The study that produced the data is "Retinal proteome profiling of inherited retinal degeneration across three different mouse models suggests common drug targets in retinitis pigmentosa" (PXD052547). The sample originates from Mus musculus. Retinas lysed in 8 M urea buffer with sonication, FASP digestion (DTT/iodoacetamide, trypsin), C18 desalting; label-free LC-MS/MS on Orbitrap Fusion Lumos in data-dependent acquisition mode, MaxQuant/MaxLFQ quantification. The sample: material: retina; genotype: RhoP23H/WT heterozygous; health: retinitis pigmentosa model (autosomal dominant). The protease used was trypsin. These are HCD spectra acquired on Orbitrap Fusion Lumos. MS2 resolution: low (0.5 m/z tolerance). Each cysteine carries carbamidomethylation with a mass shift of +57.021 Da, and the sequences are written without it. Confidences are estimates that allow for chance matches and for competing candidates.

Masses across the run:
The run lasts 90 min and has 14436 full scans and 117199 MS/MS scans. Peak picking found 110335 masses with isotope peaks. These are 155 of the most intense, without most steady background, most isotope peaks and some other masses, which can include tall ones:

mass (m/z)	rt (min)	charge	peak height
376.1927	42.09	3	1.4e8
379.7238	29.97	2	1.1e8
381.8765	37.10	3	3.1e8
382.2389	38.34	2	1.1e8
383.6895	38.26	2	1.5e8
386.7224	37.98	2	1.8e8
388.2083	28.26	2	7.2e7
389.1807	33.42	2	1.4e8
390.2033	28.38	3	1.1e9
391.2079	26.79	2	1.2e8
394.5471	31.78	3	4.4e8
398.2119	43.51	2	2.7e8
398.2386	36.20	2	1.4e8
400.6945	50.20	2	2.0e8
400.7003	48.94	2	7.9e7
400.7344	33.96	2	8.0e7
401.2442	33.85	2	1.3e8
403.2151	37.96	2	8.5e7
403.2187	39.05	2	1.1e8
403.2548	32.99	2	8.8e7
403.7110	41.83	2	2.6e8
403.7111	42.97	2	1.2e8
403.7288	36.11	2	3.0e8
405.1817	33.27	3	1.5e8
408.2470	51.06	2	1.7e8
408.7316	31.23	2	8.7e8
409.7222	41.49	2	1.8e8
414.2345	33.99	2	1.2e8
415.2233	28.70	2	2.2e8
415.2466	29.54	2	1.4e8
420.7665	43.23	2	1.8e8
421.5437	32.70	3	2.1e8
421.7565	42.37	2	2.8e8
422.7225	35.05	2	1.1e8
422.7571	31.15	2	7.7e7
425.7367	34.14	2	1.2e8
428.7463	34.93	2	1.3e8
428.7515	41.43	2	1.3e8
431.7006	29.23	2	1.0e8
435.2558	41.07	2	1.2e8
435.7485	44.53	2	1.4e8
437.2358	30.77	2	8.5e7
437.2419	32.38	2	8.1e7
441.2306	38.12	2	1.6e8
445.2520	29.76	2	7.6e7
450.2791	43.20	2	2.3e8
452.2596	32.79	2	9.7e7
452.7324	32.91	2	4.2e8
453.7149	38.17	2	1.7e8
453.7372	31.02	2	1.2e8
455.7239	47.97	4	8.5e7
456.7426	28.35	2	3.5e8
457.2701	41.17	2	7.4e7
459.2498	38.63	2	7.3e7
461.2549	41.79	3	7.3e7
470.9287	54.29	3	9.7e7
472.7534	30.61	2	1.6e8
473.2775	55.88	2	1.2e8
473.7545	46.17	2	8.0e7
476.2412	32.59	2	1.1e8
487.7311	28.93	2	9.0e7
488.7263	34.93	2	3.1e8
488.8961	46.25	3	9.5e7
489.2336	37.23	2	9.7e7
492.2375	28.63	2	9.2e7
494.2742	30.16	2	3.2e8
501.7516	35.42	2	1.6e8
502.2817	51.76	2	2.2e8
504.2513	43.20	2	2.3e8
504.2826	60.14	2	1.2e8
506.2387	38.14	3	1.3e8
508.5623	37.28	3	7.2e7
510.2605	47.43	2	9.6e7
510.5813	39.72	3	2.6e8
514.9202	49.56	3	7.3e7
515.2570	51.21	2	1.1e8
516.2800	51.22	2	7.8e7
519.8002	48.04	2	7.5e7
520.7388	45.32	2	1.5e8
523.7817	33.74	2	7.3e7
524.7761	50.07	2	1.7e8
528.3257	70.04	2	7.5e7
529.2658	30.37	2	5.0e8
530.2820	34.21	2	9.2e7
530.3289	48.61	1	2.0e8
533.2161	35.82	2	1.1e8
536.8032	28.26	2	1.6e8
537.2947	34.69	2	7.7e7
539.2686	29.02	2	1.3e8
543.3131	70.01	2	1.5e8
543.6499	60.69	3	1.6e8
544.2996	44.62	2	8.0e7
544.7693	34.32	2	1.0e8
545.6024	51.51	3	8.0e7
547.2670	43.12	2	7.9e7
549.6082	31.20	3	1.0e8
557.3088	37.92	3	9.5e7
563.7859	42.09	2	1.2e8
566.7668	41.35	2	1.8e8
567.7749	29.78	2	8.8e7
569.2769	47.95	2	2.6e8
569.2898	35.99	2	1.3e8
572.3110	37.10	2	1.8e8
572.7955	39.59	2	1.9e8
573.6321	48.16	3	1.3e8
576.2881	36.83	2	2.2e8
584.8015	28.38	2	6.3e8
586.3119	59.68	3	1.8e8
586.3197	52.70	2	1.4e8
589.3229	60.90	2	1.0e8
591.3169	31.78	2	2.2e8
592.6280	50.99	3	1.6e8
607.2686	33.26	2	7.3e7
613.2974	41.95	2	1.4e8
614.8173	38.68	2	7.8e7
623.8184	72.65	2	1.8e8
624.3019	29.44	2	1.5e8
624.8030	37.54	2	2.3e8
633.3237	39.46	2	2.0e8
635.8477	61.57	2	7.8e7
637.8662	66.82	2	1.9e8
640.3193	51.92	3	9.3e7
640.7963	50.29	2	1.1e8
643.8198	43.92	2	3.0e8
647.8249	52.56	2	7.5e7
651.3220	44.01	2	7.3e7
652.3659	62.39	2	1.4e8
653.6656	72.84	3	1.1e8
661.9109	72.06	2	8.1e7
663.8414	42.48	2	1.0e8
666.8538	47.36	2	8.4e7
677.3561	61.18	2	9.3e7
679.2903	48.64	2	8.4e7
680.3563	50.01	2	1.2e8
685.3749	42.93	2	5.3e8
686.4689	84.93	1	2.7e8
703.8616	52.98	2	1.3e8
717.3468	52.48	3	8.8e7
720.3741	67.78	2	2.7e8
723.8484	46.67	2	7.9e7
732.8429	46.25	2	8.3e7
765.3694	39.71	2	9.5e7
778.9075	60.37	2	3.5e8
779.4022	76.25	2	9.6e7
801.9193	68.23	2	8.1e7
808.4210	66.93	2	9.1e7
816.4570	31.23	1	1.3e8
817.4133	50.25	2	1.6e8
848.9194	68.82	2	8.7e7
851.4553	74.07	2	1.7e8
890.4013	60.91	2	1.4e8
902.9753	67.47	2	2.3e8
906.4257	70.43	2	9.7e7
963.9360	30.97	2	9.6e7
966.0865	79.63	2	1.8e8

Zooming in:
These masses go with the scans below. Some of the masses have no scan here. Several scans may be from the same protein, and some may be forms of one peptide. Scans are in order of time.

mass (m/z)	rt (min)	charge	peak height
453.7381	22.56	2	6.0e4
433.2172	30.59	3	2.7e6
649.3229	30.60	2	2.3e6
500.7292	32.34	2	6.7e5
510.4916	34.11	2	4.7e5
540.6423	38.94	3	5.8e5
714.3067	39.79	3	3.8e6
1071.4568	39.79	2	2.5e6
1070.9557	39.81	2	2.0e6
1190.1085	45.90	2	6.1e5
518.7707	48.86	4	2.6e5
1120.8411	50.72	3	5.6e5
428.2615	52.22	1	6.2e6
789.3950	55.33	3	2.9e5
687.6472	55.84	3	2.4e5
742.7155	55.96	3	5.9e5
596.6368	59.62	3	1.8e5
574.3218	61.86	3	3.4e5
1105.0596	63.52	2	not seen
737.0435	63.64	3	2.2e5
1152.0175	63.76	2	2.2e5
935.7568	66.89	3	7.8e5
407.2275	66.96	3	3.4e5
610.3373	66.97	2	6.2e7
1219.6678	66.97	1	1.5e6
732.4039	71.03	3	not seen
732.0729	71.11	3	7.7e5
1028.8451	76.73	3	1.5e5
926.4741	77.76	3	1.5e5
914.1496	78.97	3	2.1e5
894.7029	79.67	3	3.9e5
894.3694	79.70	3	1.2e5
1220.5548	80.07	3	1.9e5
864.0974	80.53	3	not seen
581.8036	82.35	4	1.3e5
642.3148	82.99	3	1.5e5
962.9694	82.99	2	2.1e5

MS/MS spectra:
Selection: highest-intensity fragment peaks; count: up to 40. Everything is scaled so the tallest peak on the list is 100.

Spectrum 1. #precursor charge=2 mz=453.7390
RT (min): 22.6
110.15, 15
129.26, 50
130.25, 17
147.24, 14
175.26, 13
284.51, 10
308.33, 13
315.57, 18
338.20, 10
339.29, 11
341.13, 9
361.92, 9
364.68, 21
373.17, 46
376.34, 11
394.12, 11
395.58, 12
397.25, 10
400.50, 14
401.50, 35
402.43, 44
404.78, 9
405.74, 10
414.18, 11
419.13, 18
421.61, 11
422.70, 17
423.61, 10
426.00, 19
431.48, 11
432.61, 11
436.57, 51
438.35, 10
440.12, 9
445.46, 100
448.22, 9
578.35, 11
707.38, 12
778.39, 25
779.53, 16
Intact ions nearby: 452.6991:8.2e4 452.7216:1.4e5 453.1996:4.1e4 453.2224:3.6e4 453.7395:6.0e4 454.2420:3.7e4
Sequences that fit:
1. KAEALCSK | 75%
2. KLSAECAK | 25%
The evidence is split between these peptides.
Fragment matches (top candidate): 129.26 [y1-H2O], 147.24 [y1], 394.12 [y3], 578.35 [y5], 707.38 [y6], 778.39 [y7], 779.53 [y7 iso1]

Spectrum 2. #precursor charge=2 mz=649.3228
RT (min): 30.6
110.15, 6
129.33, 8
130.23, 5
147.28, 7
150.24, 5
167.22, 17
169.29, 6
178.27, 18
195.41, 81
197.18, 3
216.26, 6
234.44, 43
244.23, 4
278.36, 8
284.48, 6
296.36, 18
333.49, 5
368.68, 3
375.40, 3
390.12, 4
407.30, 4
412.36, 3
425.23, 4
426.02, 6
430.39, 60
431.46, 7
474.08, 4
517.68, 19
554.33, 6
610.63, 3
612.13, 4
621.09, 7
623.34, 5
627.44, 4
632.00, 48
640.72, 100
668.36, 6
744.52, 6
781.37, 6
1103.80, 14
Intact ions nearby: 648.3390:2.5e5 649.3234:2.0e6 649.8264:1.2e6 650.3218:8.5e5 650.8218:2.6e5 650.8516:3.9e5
Sequences that fit:
1. GHTEENLSPVSK | 99%
Fragment matches: 110.15 [imm(H)], 129.33 [y1-H2O], 147.28 [y1], 167.22 [a2], 178.27 [b2-NH3], 195.41 [b2], 216.26 [y2-H2O], 234.44 [y2], 278.36 [b3-H2O], 296.36 [b3], 333.49 [y3], 407.30 [b4-H2O], 412.36 [y4-H2O], 425.23 [b4], 430.39 [y4], 431.46 [y4 iso1], 517.68 [y5], 554.33 [b5], 621.09 [y11 2+], 640.72 [parent-H2O 2+], 668.36 [b6], 744.52 [y7], 781.37 [b7], 1103.80 [y10]

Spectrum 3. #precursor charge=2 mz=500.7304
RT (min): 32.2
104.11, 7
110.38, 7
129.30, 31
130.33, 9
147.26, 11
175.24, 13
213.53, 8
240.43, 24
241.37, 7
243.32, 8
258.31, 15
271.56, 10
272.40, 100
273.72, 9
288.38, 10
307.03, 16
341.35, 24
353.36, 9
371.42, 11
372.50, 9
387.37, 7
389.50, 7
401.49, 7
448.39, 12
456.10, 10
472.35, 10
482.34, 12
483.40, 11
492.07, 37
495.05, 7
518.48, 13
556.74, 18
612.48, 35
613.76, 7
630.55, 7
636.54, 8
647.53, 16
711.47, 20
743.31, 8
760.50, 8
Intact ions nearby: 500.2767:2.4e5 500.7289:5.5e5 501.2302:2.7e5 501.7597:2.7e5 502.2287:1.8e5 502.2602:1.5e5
Sequences that fit:
1. QEMPQDPR | 98%
Fragment matches: 104.11 [imm(M)], 175.24 [y1], 240.43 [b2-H2O], 258.31 [b2], 272.40 [y2], 307.03 [y5 2+], 371.42 [b3-H2O], 387.37 [y3], 389.50 [b3], 492.07 [parent-H2O 2+], 612.48 [y5], 711.47 [b6-H2O], 743.31 [y6]

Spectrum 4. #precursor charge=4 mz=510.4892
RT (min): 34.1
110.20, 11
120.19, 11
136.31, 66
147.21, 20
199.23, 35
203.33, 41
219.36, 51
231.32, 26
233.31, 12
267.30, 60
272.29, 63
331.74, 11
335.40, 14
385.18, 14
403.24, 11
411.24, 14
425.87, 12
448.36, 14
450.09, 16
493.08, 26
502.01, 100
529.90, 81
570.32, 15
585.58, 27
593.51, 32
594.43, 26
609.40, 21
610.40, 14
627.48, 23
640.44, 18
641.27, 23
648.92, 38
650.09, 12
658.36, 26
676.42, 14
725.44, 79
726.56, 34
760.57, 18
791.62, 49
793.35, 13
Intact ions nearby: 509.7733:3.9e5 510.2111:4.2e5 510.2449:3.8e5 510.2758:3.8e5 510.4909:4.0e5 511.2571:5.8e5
Sequences that fit:
1. ETHSDGPEQCELVQ(deam)RPR | 90%
Fragment matches: 110.20 [imm(H)], 203.33 [a2], 231.32 [b2], 272.29 [y2], 450.09 [y7 2+], 529.90 [y8 2+], 570.32 [b5], 609.40 [b6-H2O], 627.48 [b6], 658.36 [y10 2+], 793.35 [y13 2+]

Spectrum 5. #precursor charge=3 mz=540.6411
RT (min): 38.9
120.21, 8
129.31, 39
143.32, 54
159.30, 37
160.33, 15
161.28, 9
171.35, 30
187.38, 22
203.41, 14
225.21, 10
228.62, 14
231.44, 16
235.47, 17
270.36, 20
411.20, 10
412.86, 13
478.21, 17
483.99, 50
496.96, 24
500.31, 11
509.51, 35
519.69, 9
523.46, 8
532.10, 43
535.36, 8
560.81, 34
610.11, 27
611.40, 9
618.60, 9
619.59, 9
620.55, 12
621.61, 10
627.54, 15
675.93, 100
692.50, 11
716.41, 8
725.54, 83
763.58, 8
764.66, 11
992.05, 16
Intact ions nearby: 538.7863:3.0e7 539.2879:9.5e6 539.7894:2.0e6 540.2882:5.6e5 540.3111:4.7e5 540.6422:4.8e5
Sequences that fit:
1. GLVMVKPGSIQ(deam)PHQK | 50%
2. GLVMVKPGSIQPHQ(deam)K | 15%
3. GLVMVKPGSIQPHQK as its M+1 isotope | 5%
4. something else | 30%
Fragment matches (top candidate): 129.31 [y1-H2O], 143.32 [a2], 171.35 [b2], 270.36 [b3], 496.96 [y9 2+], 500.31 [b5], 509.51 [y4], 560.81 [y10 2+], 611.40 [b6-NH3], 675.93 [y12 2+], 725.54 [b7 or y13 2+], 764.66 [b8-H2O]

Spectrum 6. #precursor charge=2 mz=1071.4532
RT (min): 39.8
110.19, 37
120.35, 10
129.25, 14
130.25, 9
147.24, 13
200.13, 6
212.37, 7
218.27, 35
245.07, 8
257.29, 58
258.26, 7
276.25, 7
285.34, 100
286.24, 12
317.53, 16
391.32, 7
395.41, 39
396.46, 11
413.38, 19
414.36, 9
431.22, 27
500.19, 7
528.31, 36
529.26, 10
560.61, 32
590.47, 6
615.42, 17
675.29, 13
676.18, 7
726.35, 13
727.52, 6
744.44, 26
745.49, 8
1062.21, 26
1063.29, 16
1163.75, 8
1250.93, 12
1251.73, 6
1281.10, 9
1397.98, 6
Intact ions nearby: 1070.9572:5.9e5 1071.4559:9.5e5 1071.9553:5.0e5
Sequences that fit:
1. HFQDSEFSSSQGEDENVAK as its M+1 isotope | 85%
2. HFQDSEFSSSQ(deam)GEDENVAK | 5%
Either deamidation, or the instrument picked a heavier isotope.
Fragment matches (top candidate): 120.35 [imm(F)], 129.25 [y1-H2O], 147.24 [y1], 200.13 [y2-H2O], 218.27 [y2], 257.29 [a2], 285.34 [b2], 317.53 [y3], 395.41 [b3-H2O], 396.46 [b3-H2O iso1], 413.38 [b3], 431.22 [y4], 500.19 [a4], 528.31 [b4], 529.26 [b4 iso1], 560.61 [y5], 615.42 [b5], 675.29 [y6], 676.18 [y6 iso1], 726.35 [b6-H2O], 744.44 [b6], 745.49 [b6 iso1], 1062.21 [parent-H2O 2+], 1163.75 [y11], 1250.93 [y12], 1251.73 [y12 iso1], 1397.98 [y13]

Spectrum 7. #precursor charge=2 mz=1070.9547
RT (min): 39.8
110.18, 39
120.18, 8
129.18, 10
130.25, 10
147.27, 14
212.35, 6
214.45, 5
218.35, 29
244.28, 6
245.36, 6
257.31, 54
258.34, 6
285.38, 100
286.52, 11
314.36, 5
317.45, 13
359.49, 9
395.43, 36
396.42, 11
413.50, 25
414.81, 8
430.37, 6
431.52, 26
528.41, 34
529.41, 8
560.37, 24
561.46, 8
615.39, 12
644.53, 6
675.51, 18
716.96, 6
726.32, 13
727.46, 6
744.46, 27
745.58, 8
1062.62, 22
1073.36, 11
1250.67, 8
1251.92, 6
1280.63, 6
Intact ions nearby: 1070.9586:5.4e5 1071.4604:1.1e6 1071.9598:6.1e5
Sequences that fit:
1. HFQDSEFSSSQGEDENVAK | 99%
Fragment matches: 120.18 [imm(F)], 129.18 [y1-H2O], 147.27 [y1], 218.35 [y2], 257.31 [a2], 285.38 [b2], 317.45 [y3], 395.43 [b3-H2O], 413.50 [b3 or y4-H2O], 431.52 [y4], 528.41 [b4], 529.41 [b4 iso1], 560.37 [y5], 561.46 [y5 iso1], 615.39 [b5], 675.51 [y6], 726.32 [b6-H2O], 744.46 [b6], 745.58 [b6 iso1], 1250.67 [y12], 1280.63 [b11]

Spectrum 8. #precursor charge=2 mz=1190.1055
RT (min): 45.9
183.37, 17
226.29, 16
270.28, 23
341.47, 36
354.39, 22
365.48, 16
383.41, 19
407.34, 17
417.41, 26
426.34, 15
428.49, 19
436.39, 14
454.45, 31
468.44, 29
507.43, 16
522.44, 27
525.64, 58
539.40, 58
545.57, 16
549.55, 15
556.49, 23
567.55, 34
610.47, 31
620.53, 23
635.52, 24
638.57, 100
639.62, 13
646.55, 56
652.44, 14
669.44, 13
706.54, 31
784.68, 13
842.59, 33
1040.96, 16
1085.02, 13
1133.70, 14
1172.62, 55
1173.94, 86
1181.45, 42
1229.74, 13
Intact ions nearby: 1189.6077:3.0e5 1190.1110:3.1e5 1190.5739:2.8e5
Sequences that fit:
1. LPSPTAAPQQSASQATPVTQGQGR as its M+1 isotope | 85%
2. something else | 15%
Fragment matches: 183.37 [a2], 270.28 [a3], 417.41 [y4], 468.44 [a5], 545.57 [y5], 549.55 [b6-H2O], 567.55 [b6], 620.53 [b7-H2O], 638.57 [b7], 639.62 [b7 iso1], 646.55 [y6], 842.59 [y8], 1085.02 [y22 2+], 1229.74 [y12]

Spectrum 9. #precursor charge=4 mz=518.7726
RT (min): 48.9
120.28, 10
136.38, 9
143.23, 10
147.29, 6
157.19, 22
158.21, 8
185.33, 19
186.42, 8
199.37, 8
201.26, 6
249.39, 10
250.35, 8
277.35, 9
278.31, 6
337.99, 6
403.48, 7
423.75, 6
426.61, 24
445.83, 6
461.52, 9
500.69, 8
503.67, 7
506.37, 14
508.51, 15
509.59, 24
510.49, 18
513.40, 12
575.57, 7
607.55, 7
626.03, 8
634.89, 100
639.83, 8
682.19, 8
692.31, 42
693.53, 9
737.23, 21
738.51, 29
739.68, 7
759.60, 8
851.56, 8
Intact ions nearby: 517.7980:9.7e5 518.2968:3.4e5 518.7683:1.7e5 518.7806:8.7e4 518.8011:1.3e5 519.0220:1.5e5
Sequences that fit:
1. QRPEGIKPVFDLGETEEK | 50%
2. something else | 50%
Fragment matches: 120.28 [imm(F)], 143.23 [b2 2+], 147.29 [y1], 403.48 [y7 2+], 503.67 [b9 2+], 506.37 [y4], 692.31 [y6]

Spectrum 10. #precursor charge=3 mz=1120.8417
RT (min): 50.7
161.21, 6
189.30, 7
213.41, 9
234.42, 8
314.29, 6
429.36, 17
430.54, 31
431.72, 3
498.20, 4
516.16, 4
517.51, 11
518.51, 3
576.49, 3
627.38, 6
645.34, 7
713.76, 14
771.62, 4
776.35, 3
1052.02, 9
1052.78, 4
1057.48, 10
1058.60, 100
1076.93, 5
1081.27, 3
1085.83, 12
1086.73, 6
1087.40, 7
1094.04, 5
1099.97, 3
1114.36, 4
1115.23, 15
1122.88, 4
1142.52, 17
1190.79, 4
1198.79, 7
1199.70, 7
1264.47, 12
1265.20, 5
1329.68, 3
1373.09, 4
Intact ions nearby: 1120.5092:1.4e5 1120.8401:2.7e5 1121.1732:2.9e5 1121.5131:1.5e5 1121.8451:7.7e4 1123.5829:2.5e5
Against scan 2, the neutral mass is about 2062.87 Da heavier. Recurring here: scan 2's y2, y4 and y5.
Sequences that fit:
1. TSPDTDSEMLIDQSPSDDKGHTEEN(deam)LSPVSK | 55%
2. TSPDTDSEMLIDQSPSDDKGHTEENLSPVSK as its M+1 isotope | 15%
3. TSPDTDSEMLIDQ(deam)SPSDDKGHTEENLSPVSK | 5%
4. something else | 25%
Fragment matches (top candidate): 161.21 [a2], 189.30 [b2], 234.42 [y2], 430.54 [y4], 431.72 [y4 iso1], 517.51 [y5], 518.51 [y5 iso1], 771.62 [y14 2+], 1058.60 [y29 3+], 1087.40 [y30 3+], 1115.23 [parent-H2O 3+], 1142.52 [y21 2+], 1190.79 [b11], 1264.47 [y23 2+], 1373.09 [y25 2+]

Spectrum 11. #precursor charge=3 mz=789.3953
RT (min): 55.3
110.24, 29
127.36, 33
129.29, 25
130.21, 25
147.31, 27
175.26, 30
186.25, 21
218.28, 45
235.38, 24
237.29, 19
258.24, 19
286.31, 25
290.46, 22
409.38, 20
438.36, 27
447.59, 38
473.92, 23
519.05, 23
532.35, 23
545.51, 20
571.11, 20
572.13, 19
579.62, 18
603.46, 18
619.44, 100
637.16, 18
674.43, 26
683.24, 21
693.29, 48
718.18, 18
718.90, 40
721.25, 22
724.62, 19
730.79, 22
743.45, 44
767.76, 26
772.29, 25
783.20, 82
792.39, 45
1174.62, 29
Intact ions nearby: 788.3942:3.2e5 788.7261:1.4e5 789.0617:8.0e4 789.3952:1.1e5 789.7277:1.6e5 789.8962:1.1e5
Sequences that fit:
1. HVGDLGNVTAGK(carb)DGVANVSIEDR | 90%
Fragment matches: 175.26 [y1], 237.29 [b2], 290.46 [b6 2+ or y2], 409.38 [b4], 447.59 [b9 2+], 532.35 [y4], 619.44 [y5], 683.24 [b14 2+], 693.29 [b7 or b21 3+], 767.76 [b16 2+], 792.39 [b8], 1174.62 [y11]

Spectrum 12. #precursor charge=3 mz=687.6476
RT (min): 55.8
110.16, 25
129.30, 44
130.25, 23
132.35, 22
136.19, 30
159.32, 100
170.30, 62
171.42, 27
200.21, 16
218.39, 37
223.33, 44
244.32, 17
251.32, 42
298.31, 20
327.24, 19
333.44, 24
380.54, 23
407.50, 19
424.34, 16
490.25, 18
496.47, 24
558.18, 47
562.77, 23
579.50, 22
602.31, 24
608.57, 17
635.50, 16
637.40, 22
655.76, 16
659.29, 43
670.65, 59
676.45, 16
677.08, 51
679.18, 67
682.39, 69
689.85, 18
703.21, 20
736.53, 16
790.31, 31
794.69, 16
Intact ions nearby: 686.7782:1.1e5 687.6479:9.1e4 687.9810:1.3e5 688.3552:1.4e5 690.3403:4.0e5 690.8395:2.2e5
Sequences that fit:
1. WQDNIKEEDIMYYDAK | 90%
Fragment matches: 129.30 [y1-H2O], 136.19 [imm(Y)], 159.32 [imm(W)], 218.39 [y2], 298.31 [b2-NH3], 333.44 [y3], 496.47 [y4], 659.29 [y5], 703.21 [y11 2+], 790.31 [y6]

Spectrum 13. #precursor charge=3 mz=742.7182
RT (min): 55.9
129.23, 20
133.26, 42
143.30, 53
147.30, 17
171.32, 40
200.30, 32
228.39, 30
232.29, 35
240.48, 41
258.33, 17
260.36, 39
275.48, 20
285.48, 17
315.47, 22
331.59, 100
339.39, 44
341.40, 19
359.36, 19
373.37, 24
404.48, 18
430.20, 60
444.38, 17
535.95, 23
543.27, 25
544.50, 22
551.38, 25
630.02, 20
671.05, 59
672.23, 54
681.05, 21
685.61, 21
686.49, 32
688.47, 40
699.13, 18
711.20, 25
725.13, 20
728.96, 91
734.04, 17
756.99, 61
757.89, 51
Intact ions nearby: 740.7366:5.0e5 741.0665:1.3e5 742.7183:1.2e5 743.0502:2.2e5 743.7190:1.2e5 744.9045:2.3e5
Sequences that fit:
1. AVCVLK(carb)GDGPVQGTIHFEQK | 90%
Fragment matches: 129.23 [y1-H2O], 143.30 [a2], 147.30 [y1], 171.32 [b2], 258.33 [y2-NH3], 275.48 [y2], 404.48 [y3], 430.20 [b4], 543.27 [b5], 551.38 [y4], 671.05 [y12 2+], 686.49 [y18 3+ or a6], 688.47 [y5], 756.99 [y14 2+]

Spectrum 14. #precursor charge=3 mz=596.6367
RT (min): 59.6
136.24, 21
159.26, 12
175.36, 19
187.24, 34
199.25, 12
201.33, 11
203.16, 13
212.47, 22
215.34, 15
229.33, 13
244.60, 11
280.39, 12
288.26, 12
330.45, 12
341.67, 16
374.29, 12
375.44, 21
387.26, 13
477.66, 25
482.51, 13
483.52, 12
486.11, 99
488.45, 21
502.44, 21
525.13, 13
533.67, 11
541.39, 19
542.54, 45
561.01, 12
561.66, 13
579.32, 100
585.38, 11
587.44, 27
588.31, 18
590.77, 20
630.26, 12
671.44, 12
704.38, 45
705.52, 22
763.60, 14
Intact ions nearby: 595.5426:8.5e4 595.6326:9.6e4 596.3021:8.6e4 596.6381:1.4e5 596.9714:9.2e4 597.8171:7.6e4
Sequences that fit:
1. ITDPNYLPNEQDVLR as its M+1 isotope | 85%
2. something else | 15%
Fragment matches: 136.24 [imm(Y)], 175.36 [y1], 187.24 [a2], 215.34 [b2], 288.26 [y2], 330.45 [b3], 387.26 [y3], 486.11 [y8 2+], 502.44 [y4], 541.39 [b5], 542.54 [y9 2+], 579.32 [b10 2+], 590.77 [parent-H2O 3+], 704.38 [b6], 705.52 [b6 iso1]

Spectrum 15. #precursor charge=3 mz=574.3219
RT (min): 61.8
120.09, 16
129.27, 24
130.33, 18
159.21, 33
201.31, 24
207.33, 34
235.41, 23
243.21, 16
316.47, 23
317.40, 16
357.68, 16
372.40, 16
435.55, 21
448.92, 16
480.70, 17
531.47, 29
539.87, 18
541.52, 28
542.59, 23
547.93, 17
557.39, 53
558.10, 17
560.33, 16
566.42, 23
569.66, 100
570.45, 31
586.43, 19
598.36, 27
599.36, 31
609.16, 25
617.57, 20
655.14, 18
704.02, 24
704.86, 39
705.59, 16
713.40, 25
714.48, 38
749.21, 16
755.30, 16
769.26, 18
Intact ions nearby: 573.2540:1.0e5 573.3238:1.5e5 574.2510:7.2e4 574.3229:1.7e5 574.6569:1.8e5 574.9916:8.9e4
Sequences that fit:
1. VTSTNPLTTTPPPPVAK | 90%
Fragment matches: 159.21 [y3 2+], 557.39 [b11 2+], 705.59 [y7], 713.40 [b7]

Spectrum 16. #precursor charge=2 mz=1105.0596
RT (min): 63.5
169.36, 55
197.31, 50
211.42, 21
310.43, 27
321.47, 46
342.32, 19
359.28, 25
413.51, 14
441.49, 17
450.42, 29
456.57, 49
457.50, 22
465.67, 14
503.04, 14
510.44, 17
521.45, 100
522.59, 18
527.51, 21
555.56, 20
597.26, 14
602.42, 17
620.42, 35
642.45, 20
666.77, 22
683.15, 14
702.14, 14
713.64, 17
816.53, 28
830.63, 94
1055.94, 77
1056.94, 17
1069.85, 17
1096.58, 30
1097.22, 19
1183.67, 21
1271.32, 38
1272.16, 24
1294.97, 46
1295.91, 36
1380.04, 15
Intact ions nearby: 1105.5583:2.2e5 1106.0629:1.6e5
Sequences that fit:
1. VPPFNSSGEPGNPVPLVAESSK | 99%
Fragment matches: 169.36 [a2], 197.31 [b2], 321.47 [y3], 413.51 [a4], 441.49 [b4], 450.42 [y4], 521.45 [y5], 522.59 [y5 iso1], 527.51 [a5], 555.56 [b5], 602.42 [y6-H2O], 620.42 [y6], 642.45 [b6], 830.63 [y8], 1055.94 [y21 2+], 1183.67 [b12], 1294.97 [y13], 1295.91 [y13 iso1]

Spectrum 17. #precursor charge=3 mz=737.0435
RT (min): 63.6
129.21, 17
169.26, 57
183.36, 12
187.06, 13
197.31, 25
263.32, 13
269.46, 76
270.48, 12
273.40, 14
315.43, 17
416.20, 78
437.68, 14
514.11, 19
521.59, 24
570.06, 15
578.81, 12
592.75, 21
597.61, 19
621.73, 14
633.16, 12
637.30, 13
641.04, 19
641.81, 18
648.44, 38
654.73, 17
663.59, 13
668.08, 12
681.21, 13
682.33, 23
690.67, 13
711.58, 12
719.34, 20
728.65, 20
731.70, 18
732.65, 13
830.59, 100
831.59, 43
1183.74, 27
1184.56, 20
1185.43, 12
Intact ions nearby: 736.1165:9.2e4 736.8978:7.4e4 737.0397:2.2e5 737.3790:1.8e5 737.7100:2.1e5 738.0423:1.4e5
The same neutral mass as scan 16, in a different charge state and at about the same time. The peaks in common include that scan's b2, b12, y5 and y8.
Sequences that fit:
1. VPPFNSSGEPGNPVPLVAESSK | 60%
2. something else | 40%
Fragment matches: 129.21 [y1-H2O], 169.26 [a2], 197.31 [b2], 416.20 [y8 2+], 514.11 [y10 2+], 521.59 [y5], 592.75 [b12 2+], 641.04 [b13 2+], 690.67 [b14 2+], 711.58 [b7-H2O], 830.59 [y8], 831.59 [y8 iso1], 1183.74 [b12], 1184.56 [b12 iso1]

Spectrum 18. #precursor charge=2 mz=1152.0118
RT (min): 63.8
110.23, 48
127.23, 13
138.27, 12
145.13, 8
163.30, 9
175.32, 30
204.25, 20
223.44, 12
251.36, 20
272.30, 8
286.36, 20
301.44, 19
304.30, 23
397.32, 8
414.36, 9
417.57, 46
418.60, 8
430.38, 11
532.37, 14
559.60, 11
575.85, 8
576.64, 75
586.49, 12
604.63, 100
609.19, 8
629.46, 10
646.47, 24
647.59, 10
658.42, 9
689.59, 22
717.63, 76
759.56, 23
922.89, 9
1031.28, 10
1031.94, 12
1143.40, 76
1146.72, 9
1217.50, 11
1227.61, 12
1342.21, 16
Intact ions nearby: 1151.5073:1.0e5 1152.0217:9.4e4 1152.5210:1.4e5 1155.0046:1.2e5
Sequences that fit:
1. SSEYHLEDNAAYYLNDLER as its M+1 isotope | 70%
2. SSEYHLEDN(deam)AAYYLNDLER | 15%
3. something else | 15%
Either deamidation, or the instrument picked a heavier isotope.
Fragment matches (top candidate): 110.23 [imm(H)], 175.32 [y1 or b2], 286.36 [b3-H2O or y2-H2O], 304.30 [b3 or y2], 417.57 [y3], 418.60 [y3 iso1], 532.37 [y4], 586.49 [b5-H2O], 604.63 [b5], 629.46 [y5-NH3], 646.47 [y5], 647.59 [y5 iso1], 689.59 [a6], 717.63 [b6], 759.56 [y6], 1146.72 [b10], 1217.50 [b11], 1227.61 [y10]

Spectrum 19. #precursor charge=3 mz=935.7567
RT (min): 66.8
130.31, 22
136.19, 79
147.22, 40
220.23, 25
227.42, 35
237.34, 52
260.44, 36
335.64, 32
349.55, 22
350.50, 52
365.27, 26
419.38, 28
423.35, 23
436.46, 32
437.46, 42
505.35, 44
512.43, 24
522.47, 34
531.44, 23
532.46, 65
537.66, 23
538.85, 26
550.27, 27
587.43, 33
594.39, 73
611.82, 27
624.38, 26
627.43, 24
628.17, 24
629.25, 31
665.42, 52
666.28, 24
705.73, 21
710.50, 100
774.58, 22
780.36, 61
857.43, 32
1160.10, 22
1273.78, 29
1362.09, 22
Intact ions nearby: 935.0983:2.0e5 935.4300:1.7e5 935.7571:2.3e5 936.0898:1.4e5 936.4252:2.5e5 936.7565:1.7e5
Sequences that fit:
1. VHLSICFPEYDGNNSYEDAGNYIK | 99%
Fragment matches: 130.31 [y1-NH3], 136.19 [imm(Y)], 147.22 [y1], 237.34 [b2], 260.44 [y2], 350.50 [b3], 419.38 [b4-H2O], 423.35 [y3], 437.46 [b4], 532.46 [b5-H2O], 537.66 [y4], 550.27 [b5], 594.39 [y5], 665.42 [y6], 666.28 [y6 iso1], 710.50 [b6], 780.36 [y7 or y14 2+], 857.43 [b7], 1273.78 [y11 or b22 2+]

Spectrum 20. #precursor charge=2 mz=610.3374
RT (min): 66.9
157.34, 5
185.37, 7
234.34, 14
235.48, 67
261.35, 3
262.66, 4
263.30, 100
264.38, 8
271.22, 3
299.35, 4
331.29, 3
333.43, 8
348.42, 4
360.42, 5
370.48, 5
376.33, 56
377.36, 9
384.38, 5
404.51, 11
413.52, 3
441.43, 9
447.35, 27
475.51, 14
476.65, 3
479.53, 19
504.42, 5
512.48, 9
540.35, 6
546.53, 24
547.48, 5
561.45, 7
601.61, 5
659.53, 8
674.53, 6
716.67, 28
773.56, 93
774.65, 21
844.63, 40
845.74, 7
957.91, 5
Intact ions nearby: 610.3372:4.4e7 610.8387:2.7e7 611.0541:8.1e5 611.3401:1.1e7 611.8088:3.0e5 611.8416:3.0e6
Sequences that fit:
1. DFLAGGIAAAVSK | 99%
Fragment matches: 234.34 [y2], 235.48 [a2], 263.30 [b2], 333.43 [y3], 348.42 [a3], 376.33 [b3], 377.36 [b3 iso1], 404.51 [y4], 447.35 [b4], 475.51 [y5], 476.65 [y5 iso1], 479.53 [y11 2+], 504.42 [b5], 546.53 [y6], 547.48 [y6 iso1], 561.45 [b6], 601.61 [parent-H2O 2+], 659.53 [y7], 674.53 [b7], 716.67 [y8], 773.56 [y9], 774.65 [y9 iso1], 844.63 [y10], 845.74 [y10 iso1]

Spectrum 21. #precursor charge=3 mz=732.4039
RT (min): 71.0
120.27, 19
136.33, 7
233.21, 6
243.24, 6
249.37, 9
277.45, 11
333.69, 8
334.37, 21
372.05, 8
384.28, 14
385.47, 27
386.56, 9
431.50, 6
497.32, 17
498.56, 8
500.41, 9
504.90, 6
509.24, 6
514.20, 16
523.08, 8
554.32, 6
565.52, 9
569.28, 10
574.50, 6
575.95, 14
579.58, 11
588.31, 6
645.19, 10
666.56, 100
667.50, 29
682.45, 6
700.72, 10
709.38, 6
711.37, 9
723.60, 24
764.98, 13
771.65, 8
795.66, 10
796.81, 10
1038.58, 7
Sequences that fit:
1. VFHLPTTTFIGGQEPALPLR as its M+1 isotope | 80%
2. VFHLPTTTFIGGQ(deam)EPALPLR | 10%
Either deamidation, or the instrument picked a heavier isotope.
Fragment matches (top candidate): 120.27 [imm(F)], 249.37 [b4 2+], 384.28 [b3], 385.47 [y3], 386.56 [y3 iso1], 497.32 [b4], 523.08 [b9 2+], 569.28 [y5], 575.95 [y11 2+], 579.58 [b10 2+], 666.56 [y6], 667.50 [y6 iso1], 700.72 [b13 2+], 764.98 [b14 2+], 795.66 [y7], 796.81 [b7]

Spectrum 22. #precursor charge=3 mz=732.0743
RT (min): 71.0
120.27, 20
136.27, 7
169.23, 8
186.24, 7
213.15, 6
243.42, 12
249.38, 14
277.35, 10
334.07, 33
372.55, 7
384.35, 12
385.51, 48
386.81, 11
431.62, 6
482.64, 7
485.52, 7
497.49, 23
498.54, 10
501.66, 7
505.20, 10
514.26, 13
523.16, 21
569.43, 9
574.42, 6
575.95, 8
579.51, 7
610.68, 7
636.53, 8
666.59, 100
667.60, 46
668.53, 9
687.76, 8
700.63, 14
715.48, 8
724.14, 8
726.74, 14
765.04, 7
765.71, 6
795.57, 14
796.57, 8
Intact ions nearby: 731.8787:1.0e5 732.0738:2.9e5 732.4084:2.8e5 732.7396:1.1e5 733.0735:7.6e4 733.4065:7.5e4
Sequences that fit:
1. VFHLPTTTFIGGQEPALPLR | 99%
Fragment matches: 120.27 [imm(F)], 249.38 [b4 2+], 334.07 [y6 2+], 384.35 [b3], 385.51 [y3], 497.49 [b4], 523.16 [b9 2+], 569.43 [y5], 575.95 [y11 2+], 579.51 [b10 2+], 636.53 [b12 2+], 666.59 [y6], 667.60 [y6 iso1], 765.04 [b14 2+], 795.57 [y7]

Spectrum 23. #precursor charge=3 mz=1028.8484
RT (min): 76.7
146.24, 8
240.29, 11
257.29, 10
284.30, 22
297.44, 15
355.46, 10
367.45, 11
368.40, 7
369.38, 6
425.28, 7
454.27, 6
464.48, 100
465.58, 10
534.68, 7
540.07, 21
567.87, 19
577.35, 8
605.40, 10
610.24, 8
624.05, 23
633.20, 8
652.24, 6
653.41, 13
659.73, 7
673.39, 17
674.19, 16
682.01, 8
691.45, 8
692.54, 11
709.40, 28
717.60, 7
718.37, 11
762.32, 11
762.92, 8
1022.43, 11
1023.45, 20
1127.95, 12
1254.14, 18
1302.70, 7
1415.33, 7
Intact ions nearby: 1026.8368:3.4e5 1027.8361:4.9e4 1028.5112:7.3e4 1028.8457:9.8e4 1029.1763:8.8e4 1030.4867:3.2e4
Sequences that fit:
1. QQGAGDLCPSHLVAPADLGSSLFANIPGYK as its M+1 isotope | 85%
2. something else | 15%
Fragment matches: 240.29 [b2-NH3], 257.29 [b2], 367.45 [y3], 425.28 [b5-NH3], 464.48 [y4], 465.58 [y4 iso1], 577.35 [y5], 633.20 [b12 2+], 653.41 [b7-NH3], 673.39 [y6-H2O or b13-H2O 2+], 691.45 [y6], 762.32 [y7], 1127.95 [y22 2+], 1254.14 [b25 2+]

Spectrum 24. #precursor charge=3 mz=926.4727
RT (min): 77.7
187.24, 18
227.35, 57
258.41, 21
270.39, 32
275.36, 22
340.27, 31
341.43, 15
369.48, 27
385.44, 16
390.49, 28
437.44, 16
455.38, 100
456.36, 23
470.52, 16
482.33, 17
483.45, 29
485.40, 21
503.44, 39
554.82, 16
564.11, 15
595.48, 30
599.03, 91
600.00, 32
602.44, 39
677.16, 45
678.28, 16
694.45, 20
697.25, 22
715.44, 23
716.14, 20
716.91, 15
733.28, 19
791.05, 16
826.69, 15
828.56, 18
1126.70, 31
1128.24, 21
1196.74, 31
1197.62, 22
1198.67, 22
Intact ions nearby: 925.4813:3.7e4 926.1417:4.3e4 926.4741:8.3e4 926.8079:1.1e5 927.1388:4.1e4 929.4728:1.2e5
Sequences that fit:
1. ILFHGEGDQEPELDPGDVIIVLDQK as its M+1 isotope | 90%
Fragment matches: 227.35 [b2], 258.41 [y2-NH3], 275.36 [y2], 390.49 [y3], 483.45 [a4], 485.40 [y4-H2O], 503.44 [y4], 564.11 [b10 2+], 599.03 [y11 2+], 602.44 [y5], 677.16 [b12 2+], 715.44 [y6], 791.05 [b14 2+], 828.56 [y7], 1126.70 [b10], 1196.74 [y11], 1197.62 [y11 iso1]

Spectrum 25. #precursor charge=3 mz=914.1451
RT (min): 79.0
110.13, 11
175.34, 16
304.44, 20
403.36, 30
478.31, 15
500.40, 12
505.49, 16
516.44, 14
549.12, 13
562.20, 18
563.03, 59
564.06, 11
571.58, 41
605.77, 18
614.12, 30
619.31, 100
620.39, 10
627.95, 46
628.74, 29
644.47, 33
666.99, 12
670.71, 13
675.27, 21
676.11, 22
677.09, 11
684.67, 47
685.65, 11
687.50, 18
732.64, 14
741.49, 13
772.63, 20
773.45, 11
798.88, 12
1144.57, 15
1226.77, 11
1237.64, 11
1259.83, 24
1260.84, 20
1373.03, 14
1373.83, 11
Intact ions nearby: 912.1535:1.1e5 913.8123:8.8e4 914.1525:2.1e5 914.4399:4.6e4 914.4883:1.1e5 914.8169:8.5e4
Sequences that fit:
1. QCNN(deam)FLLHNLILDTGITQQLVER | 30%
2. QCN(deam)NFLLHNLILDTGITQQLVER | 20%
3. QCNNFLLHN(deam)LILDTGITQQLVER | 20%
4. QCNNFLLHNLILDTGITQQLVER as its M+1 isotope | 10%
5. something else | 20%
Fragment matches (top candidate): 110.13 [imm(H)], 175.34 [y1], 304.44 [y2], 403.36 [y3], 500.40 [b4-H2O], 516.44 [y4], 563.03 [b9-H2O 2+], 644.47 [y5], 676.11 [b11-H2O 2+], 684.67 [b11 2+], 732.64 [b12-H2O 2+], 741.49 [b12 2+], 772.63 [y6], 773.45 [y6 iso1], 798.88 [b13 2+], 1226.77 [y21 2+], 1259.83 [y11], 1260.84 [y11 iso1], 1373.03 [y12], 1373.83 [y12 iso1]

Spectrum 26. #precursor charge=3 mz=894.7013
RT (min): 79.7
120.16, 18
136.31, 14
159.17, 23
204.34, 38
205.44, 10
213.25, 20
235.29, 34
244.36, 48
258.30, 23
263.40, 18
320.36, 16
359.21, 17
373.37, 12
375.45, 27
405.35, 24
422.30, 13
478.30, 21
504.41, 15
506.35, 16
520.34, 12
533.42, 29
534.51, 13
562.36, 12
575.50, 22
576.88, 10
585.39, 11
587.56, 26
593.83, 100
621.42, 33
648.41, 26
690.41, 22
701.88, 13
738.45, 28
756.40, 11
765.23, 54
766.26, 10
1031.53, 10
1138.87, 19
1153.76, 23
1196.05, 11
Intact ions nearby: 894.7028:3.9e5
Sequences that fit:
1. DFGWDPCFQPDGYEQ(deam)TYAEMPK | 40%
2. DFGWDPCFQPDGYEQTYAEMPK as its M+1 isotope | 35%
3. DFGWDPCFQ(deam)PDGYEQTYAEMPK | 5%
4. something else | 20%
Fragment matches (top candidate): 120.16 [imm(F)], 136.31 [imm(Y)], 159.17 [imm(W)], 235.29 [a2], 244.36 [y2], 263.40 [b2], 320.36 [b3], 375.45 [y3], 504.41 [y4], 506.35 [b4], 575.50 [y5], 621.42 [b5], 738.45 [y6], 765.23 [y13 2+], 1031.53 [y17 2+], 1153.76 [b9]

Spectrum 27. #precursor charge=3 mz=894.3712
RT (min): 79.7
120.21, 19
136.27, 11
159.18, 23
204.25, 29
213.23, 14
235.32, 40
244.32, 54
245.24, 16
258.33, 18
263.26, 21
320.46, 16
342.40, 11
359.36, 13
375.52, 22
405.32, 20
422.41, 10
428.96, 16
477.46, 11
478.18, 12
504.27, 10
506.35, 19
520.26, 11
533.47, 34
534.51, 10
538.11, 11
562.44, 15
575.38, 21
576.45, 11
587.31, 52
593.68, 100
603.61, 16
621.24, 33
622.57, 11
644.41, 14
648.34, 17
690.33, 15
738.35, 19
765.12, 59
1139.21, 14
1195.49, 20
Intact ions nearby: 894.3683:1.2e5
Sequences that fit:
1. DFGWDPCFQPDGYEQTYAEMPK | 90%
Fragment matches: 120.21 [imm(F)], 136.27 [imm(Y)], 159.18 [imm(W)], 235.32 [a2], 244.32 [y2], 263.26 [b2], 320.46 [b3], 375.52 [y3], 504.27 [y4], 506.35 [b4], 575.38 [y5], 621.24 [b5], 690.33 [a6], 738.35 [y6], 765.12 [y13 2+]

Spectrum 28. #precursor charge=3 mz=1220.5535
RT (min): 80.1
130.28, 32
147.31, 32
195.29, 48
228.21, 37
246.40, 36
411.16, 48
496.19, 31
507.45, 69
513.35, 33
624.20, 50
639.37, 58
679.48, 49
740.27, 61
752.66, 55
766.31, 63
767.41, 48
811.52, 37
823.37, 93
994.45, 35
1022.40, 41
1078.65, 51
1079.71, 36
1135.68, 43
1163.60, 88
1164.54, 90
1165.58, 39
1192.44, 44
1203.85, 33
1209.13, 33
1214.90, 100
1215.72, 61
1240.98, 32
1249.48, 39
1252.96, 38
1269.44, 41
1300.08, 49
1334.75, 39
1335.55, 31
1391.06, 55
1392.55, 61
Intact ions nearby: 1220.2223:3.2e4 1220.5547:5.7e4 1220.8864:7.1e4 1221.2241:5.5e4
Sequences that fit:
1. GHSELDTAFMYCDGQSENILGGLGLGLGSGDCTVK as its M+1 isotope | 75%
2. GHSELDTAFMYCDGQSEN(deam)ILGGLGLGLGSGDCTVK | 5%
3. something else | 20%
Fragment matches (top candidate): 147.31 [y1], 195.29 [b2], 228.21 [y2-H2O], 246.40 [y2], 411.16 [b4], 507.45 [y4], 639.37 [b6], 679.48 [y6], 740.27 [b7], 752.66 [y16 2+], 766.31 [y7], 811.52 [b8], 823.37 [y8], 1022.40 [b18 2+], 1078.65 [b19 2+], 1163.60 [y12], 1192.44 [b22 2+]

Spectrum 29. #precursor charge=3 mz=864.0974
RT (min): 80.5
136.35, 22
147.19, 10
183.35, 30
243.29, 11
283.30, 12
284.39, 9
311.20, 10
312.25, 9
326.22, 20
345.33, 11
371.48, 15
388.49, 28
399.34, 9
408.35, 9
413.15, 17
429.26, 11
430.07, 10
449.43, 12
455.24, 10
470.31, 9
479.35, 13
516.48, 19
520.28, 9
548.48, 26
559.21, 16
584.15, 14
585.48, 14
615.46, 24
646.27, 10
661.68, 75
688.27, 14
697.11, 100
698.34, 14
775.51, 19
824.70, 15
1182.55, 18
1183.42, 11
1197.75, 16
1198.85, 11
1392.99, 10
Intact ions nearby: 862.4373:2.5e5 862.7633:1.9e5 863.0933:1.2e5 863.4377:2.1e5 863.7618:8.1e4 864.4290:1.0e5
Sequences that fit: no peptide assigned

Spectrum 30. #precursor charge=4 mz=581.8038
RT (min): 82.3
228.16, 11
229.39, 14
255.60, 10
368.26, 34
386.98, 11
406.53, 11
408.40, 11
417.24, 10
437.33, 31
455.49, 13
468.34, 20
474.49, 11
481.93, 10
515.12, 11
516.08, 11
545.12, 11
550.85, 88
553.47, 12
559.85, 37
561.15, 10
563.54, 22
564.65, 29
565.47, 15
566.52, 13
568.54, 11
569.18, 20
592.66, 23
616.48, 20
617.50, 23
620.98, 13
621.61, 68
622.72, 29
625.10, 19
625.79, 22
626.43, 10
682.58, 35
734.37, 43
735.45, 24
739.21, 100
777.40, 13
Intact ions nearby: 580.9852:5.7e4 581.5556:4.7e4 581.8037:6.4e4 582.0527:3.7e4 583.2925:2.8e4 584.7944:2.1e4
Sequences that fit: no peptide assigned

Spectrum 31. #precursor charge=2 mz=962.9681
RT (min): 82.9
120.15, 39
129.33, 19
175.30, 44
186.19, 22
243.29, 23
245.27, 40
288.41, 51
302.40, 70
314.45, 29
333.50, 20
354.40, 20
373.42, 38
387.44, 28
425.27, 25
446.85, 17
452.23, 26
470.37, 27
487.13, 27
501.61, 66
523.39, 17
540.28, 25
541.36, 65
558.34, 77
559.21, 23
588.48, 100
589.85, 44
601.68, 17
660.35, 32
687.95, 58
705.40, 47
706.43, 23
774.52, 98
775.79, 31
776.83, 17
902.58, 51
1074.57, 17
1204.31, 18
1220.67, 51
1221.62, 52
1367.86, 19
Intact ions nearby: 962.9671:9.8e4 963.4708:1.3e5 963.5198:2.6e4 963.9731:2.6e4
Sequences that fit:
1. DEGANAFFK(carb)GAWSNVLR | 90%
Fragment matches: 120.15 [imm(F)], 175.30 [y1], 245.27 [b2], 288.41 [y2], 302.40 [b3], 373.42 [b4], 387.44 [y3], 452.23 [y8 2+], 470.37 [b5-NH3], 487.13 [b5], 501.61 [y4], 540.28 [b6-H2O], 541.36 [b6-NH3], 558.34 [b6], 559.21 [b6 iso1], 588.48 [y5], 705.40 [b7], 706.43 [b7 iso1], 774.52 [y6], 902.58 [y8], 1220.67 [y10], 1367.86 [y11]

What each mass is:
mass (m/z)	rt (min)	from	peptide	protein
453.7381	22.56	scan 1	KAEALCSK (uncertain)	Yju2, if the peptide is right
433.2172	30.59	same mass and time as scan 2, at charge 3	GHTEENLSPVSK	Fam169a
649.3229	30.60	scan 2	GHTEENLSPVSK	Fam169a
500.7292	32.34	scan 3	QEMPQDPR	Sgta
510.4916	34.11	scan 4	ETHSDGPEQCELVQ(deam)RPR	Cacna2d2
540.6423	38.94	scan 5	GLVMVKPGSIQ(deam)PHQK (only a guess)	Tufm, if the peptide is right
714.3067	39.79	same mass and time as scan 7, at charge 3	HFQDSEFSSSQGEDENVAK	Fam169a
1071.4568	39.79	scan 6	HFQDSEFSSSQGEDENVAK as its M+1 isotope	Fam169a
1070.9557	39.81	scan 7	HFQDSEFSSSQGEDENVAK	Fam169a
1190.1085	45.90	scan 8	LPSPTAAPQQSASQATPVTQGQGR as its M+1 isotope	Syn1
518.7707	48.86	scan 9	QRPEGIKPVFDLGETEEK (uncertain)	Madd, if the peptide is right
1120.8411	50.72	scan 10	TSPDTDSEMLIDQSPSDDKGHTEEN(deam)LSPVSK (uncertain)	Fam169a, if the peptide is right
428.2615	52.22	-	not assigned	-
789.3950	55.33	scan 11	HVGDLGNVTAGK(carb)DGVANVSIEDR	Sod1
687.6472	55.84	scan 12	WQDNIKEEDIMYYDAK	Cacna2d2
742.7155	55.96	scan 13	AVCVLK(carb)GDGPVQGTIHFEQK	Sod1
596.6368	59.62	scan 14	ITDPNYLPNEQDVLR as its M+1 isotope	Gnat2
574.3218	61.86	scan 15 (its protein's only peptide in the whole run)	VTSTNPLTTTPPPPVAK	Asap2 (rests on one peptide)
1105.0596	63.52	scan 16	VPPFNSSGEPGNPVPLVAESSK	Fam169a
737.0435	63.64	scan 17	VPPFNSSGEPGNPVPLVAESSK (uncertain)	Fam169a, if the peptide is right
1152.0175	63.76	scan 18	SSEYHLEDNAAYYLNDLER as its M+1 isotope (uncertain)	Gnaz
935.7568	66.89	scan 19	VHLSICFPEYDGNNSYEDAGNYIK	Gnat2
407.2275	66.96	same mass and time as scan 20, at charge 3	DFLAGGIAAAVSK	Slc25a4
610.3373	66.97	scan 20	DFLAGGIAAAVSK	Slc25a4
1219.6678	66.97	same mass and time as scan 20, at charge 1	DFLAGGIAAAVSK	Slc25a4
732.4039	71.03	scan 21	VFHLPTTTFIGGQEPALPLR as its M+1 isotope (uncertain)	Ogdh
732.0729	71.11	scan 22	VFHLPTTTFIGGQEPALPLR	Ogdh
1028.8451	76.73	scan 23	QQGAGDLCPSHLVAPADLGSSLFANIPGYK as its M+1 isotope	Atg7
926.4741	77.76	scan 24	ILFHGEGDQEPELDPGDVIIVLDQK as its M+1 isotope	Dnaja4
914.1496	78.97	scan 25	QCNN(deam)FLLHNLILDTGITQQLVER (modification uncertain)	Cacna2d2
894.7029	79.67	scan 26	DFGWDPCFQPDGYEQ(deam)TYAEMPK (modification uncertain)	Itpa
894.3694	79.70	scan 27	DFGWDPCFQPDGYEQTYAEMPK	Itpa
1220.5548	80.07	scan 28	GHSELDTAFMYCDGQSENILGGLGLGLGSGDCTVK as its M+1 isotope (modification uncertain)	Akr7a2
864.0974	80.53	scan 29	not assigned	-
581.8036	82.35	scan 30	not assigned	-
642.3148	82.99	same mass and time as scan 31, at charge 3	DEGANAFFK(carb)GAWSNVLR	Slc25a4
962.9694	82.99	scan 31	DEGANAFFK(carb)GAWSNVLR	Slc25a4

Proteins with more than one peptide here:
- Scans 2, 6, 7 and 16: 3 peptides of Soluble lamin-associated protein of 75 kDa (Fam169a, Q5XG69). These scans cover residues 339-357, 456-477 and 505-516 of its 665 residues. Scans 10 and 17 may belong here too.
- Scans 4, 12 and 25: 3 peptides of Voltage-dependent calcium channel subunit alpha-2/delta-2 (Cacna2d2, Q6PHS9). These scans cover residues 153-168, 724-746 and 1077-1093 of its 1154 residues.
- Scans 11 and 13: 2 peptides of Superoxide dismutase [Cu-Zn] (Sod1, P08228). These scans cover residues 5-24 and 81-103 of its 154 residues.
- Scans 14 and 19: 2 peptides of Guanine nucleotide-binding protein G(t) subunit alpha-2 (Gnat2, P50149). These scans cover residues 162-176 and 281-304 of its 354 residues.
- Scans 20 and 31: 2 peptides of ADP/ATP translocase 1 (Slc25a4, P48962). These scans cover residues 11-23 and 264-280 of its 298 residues.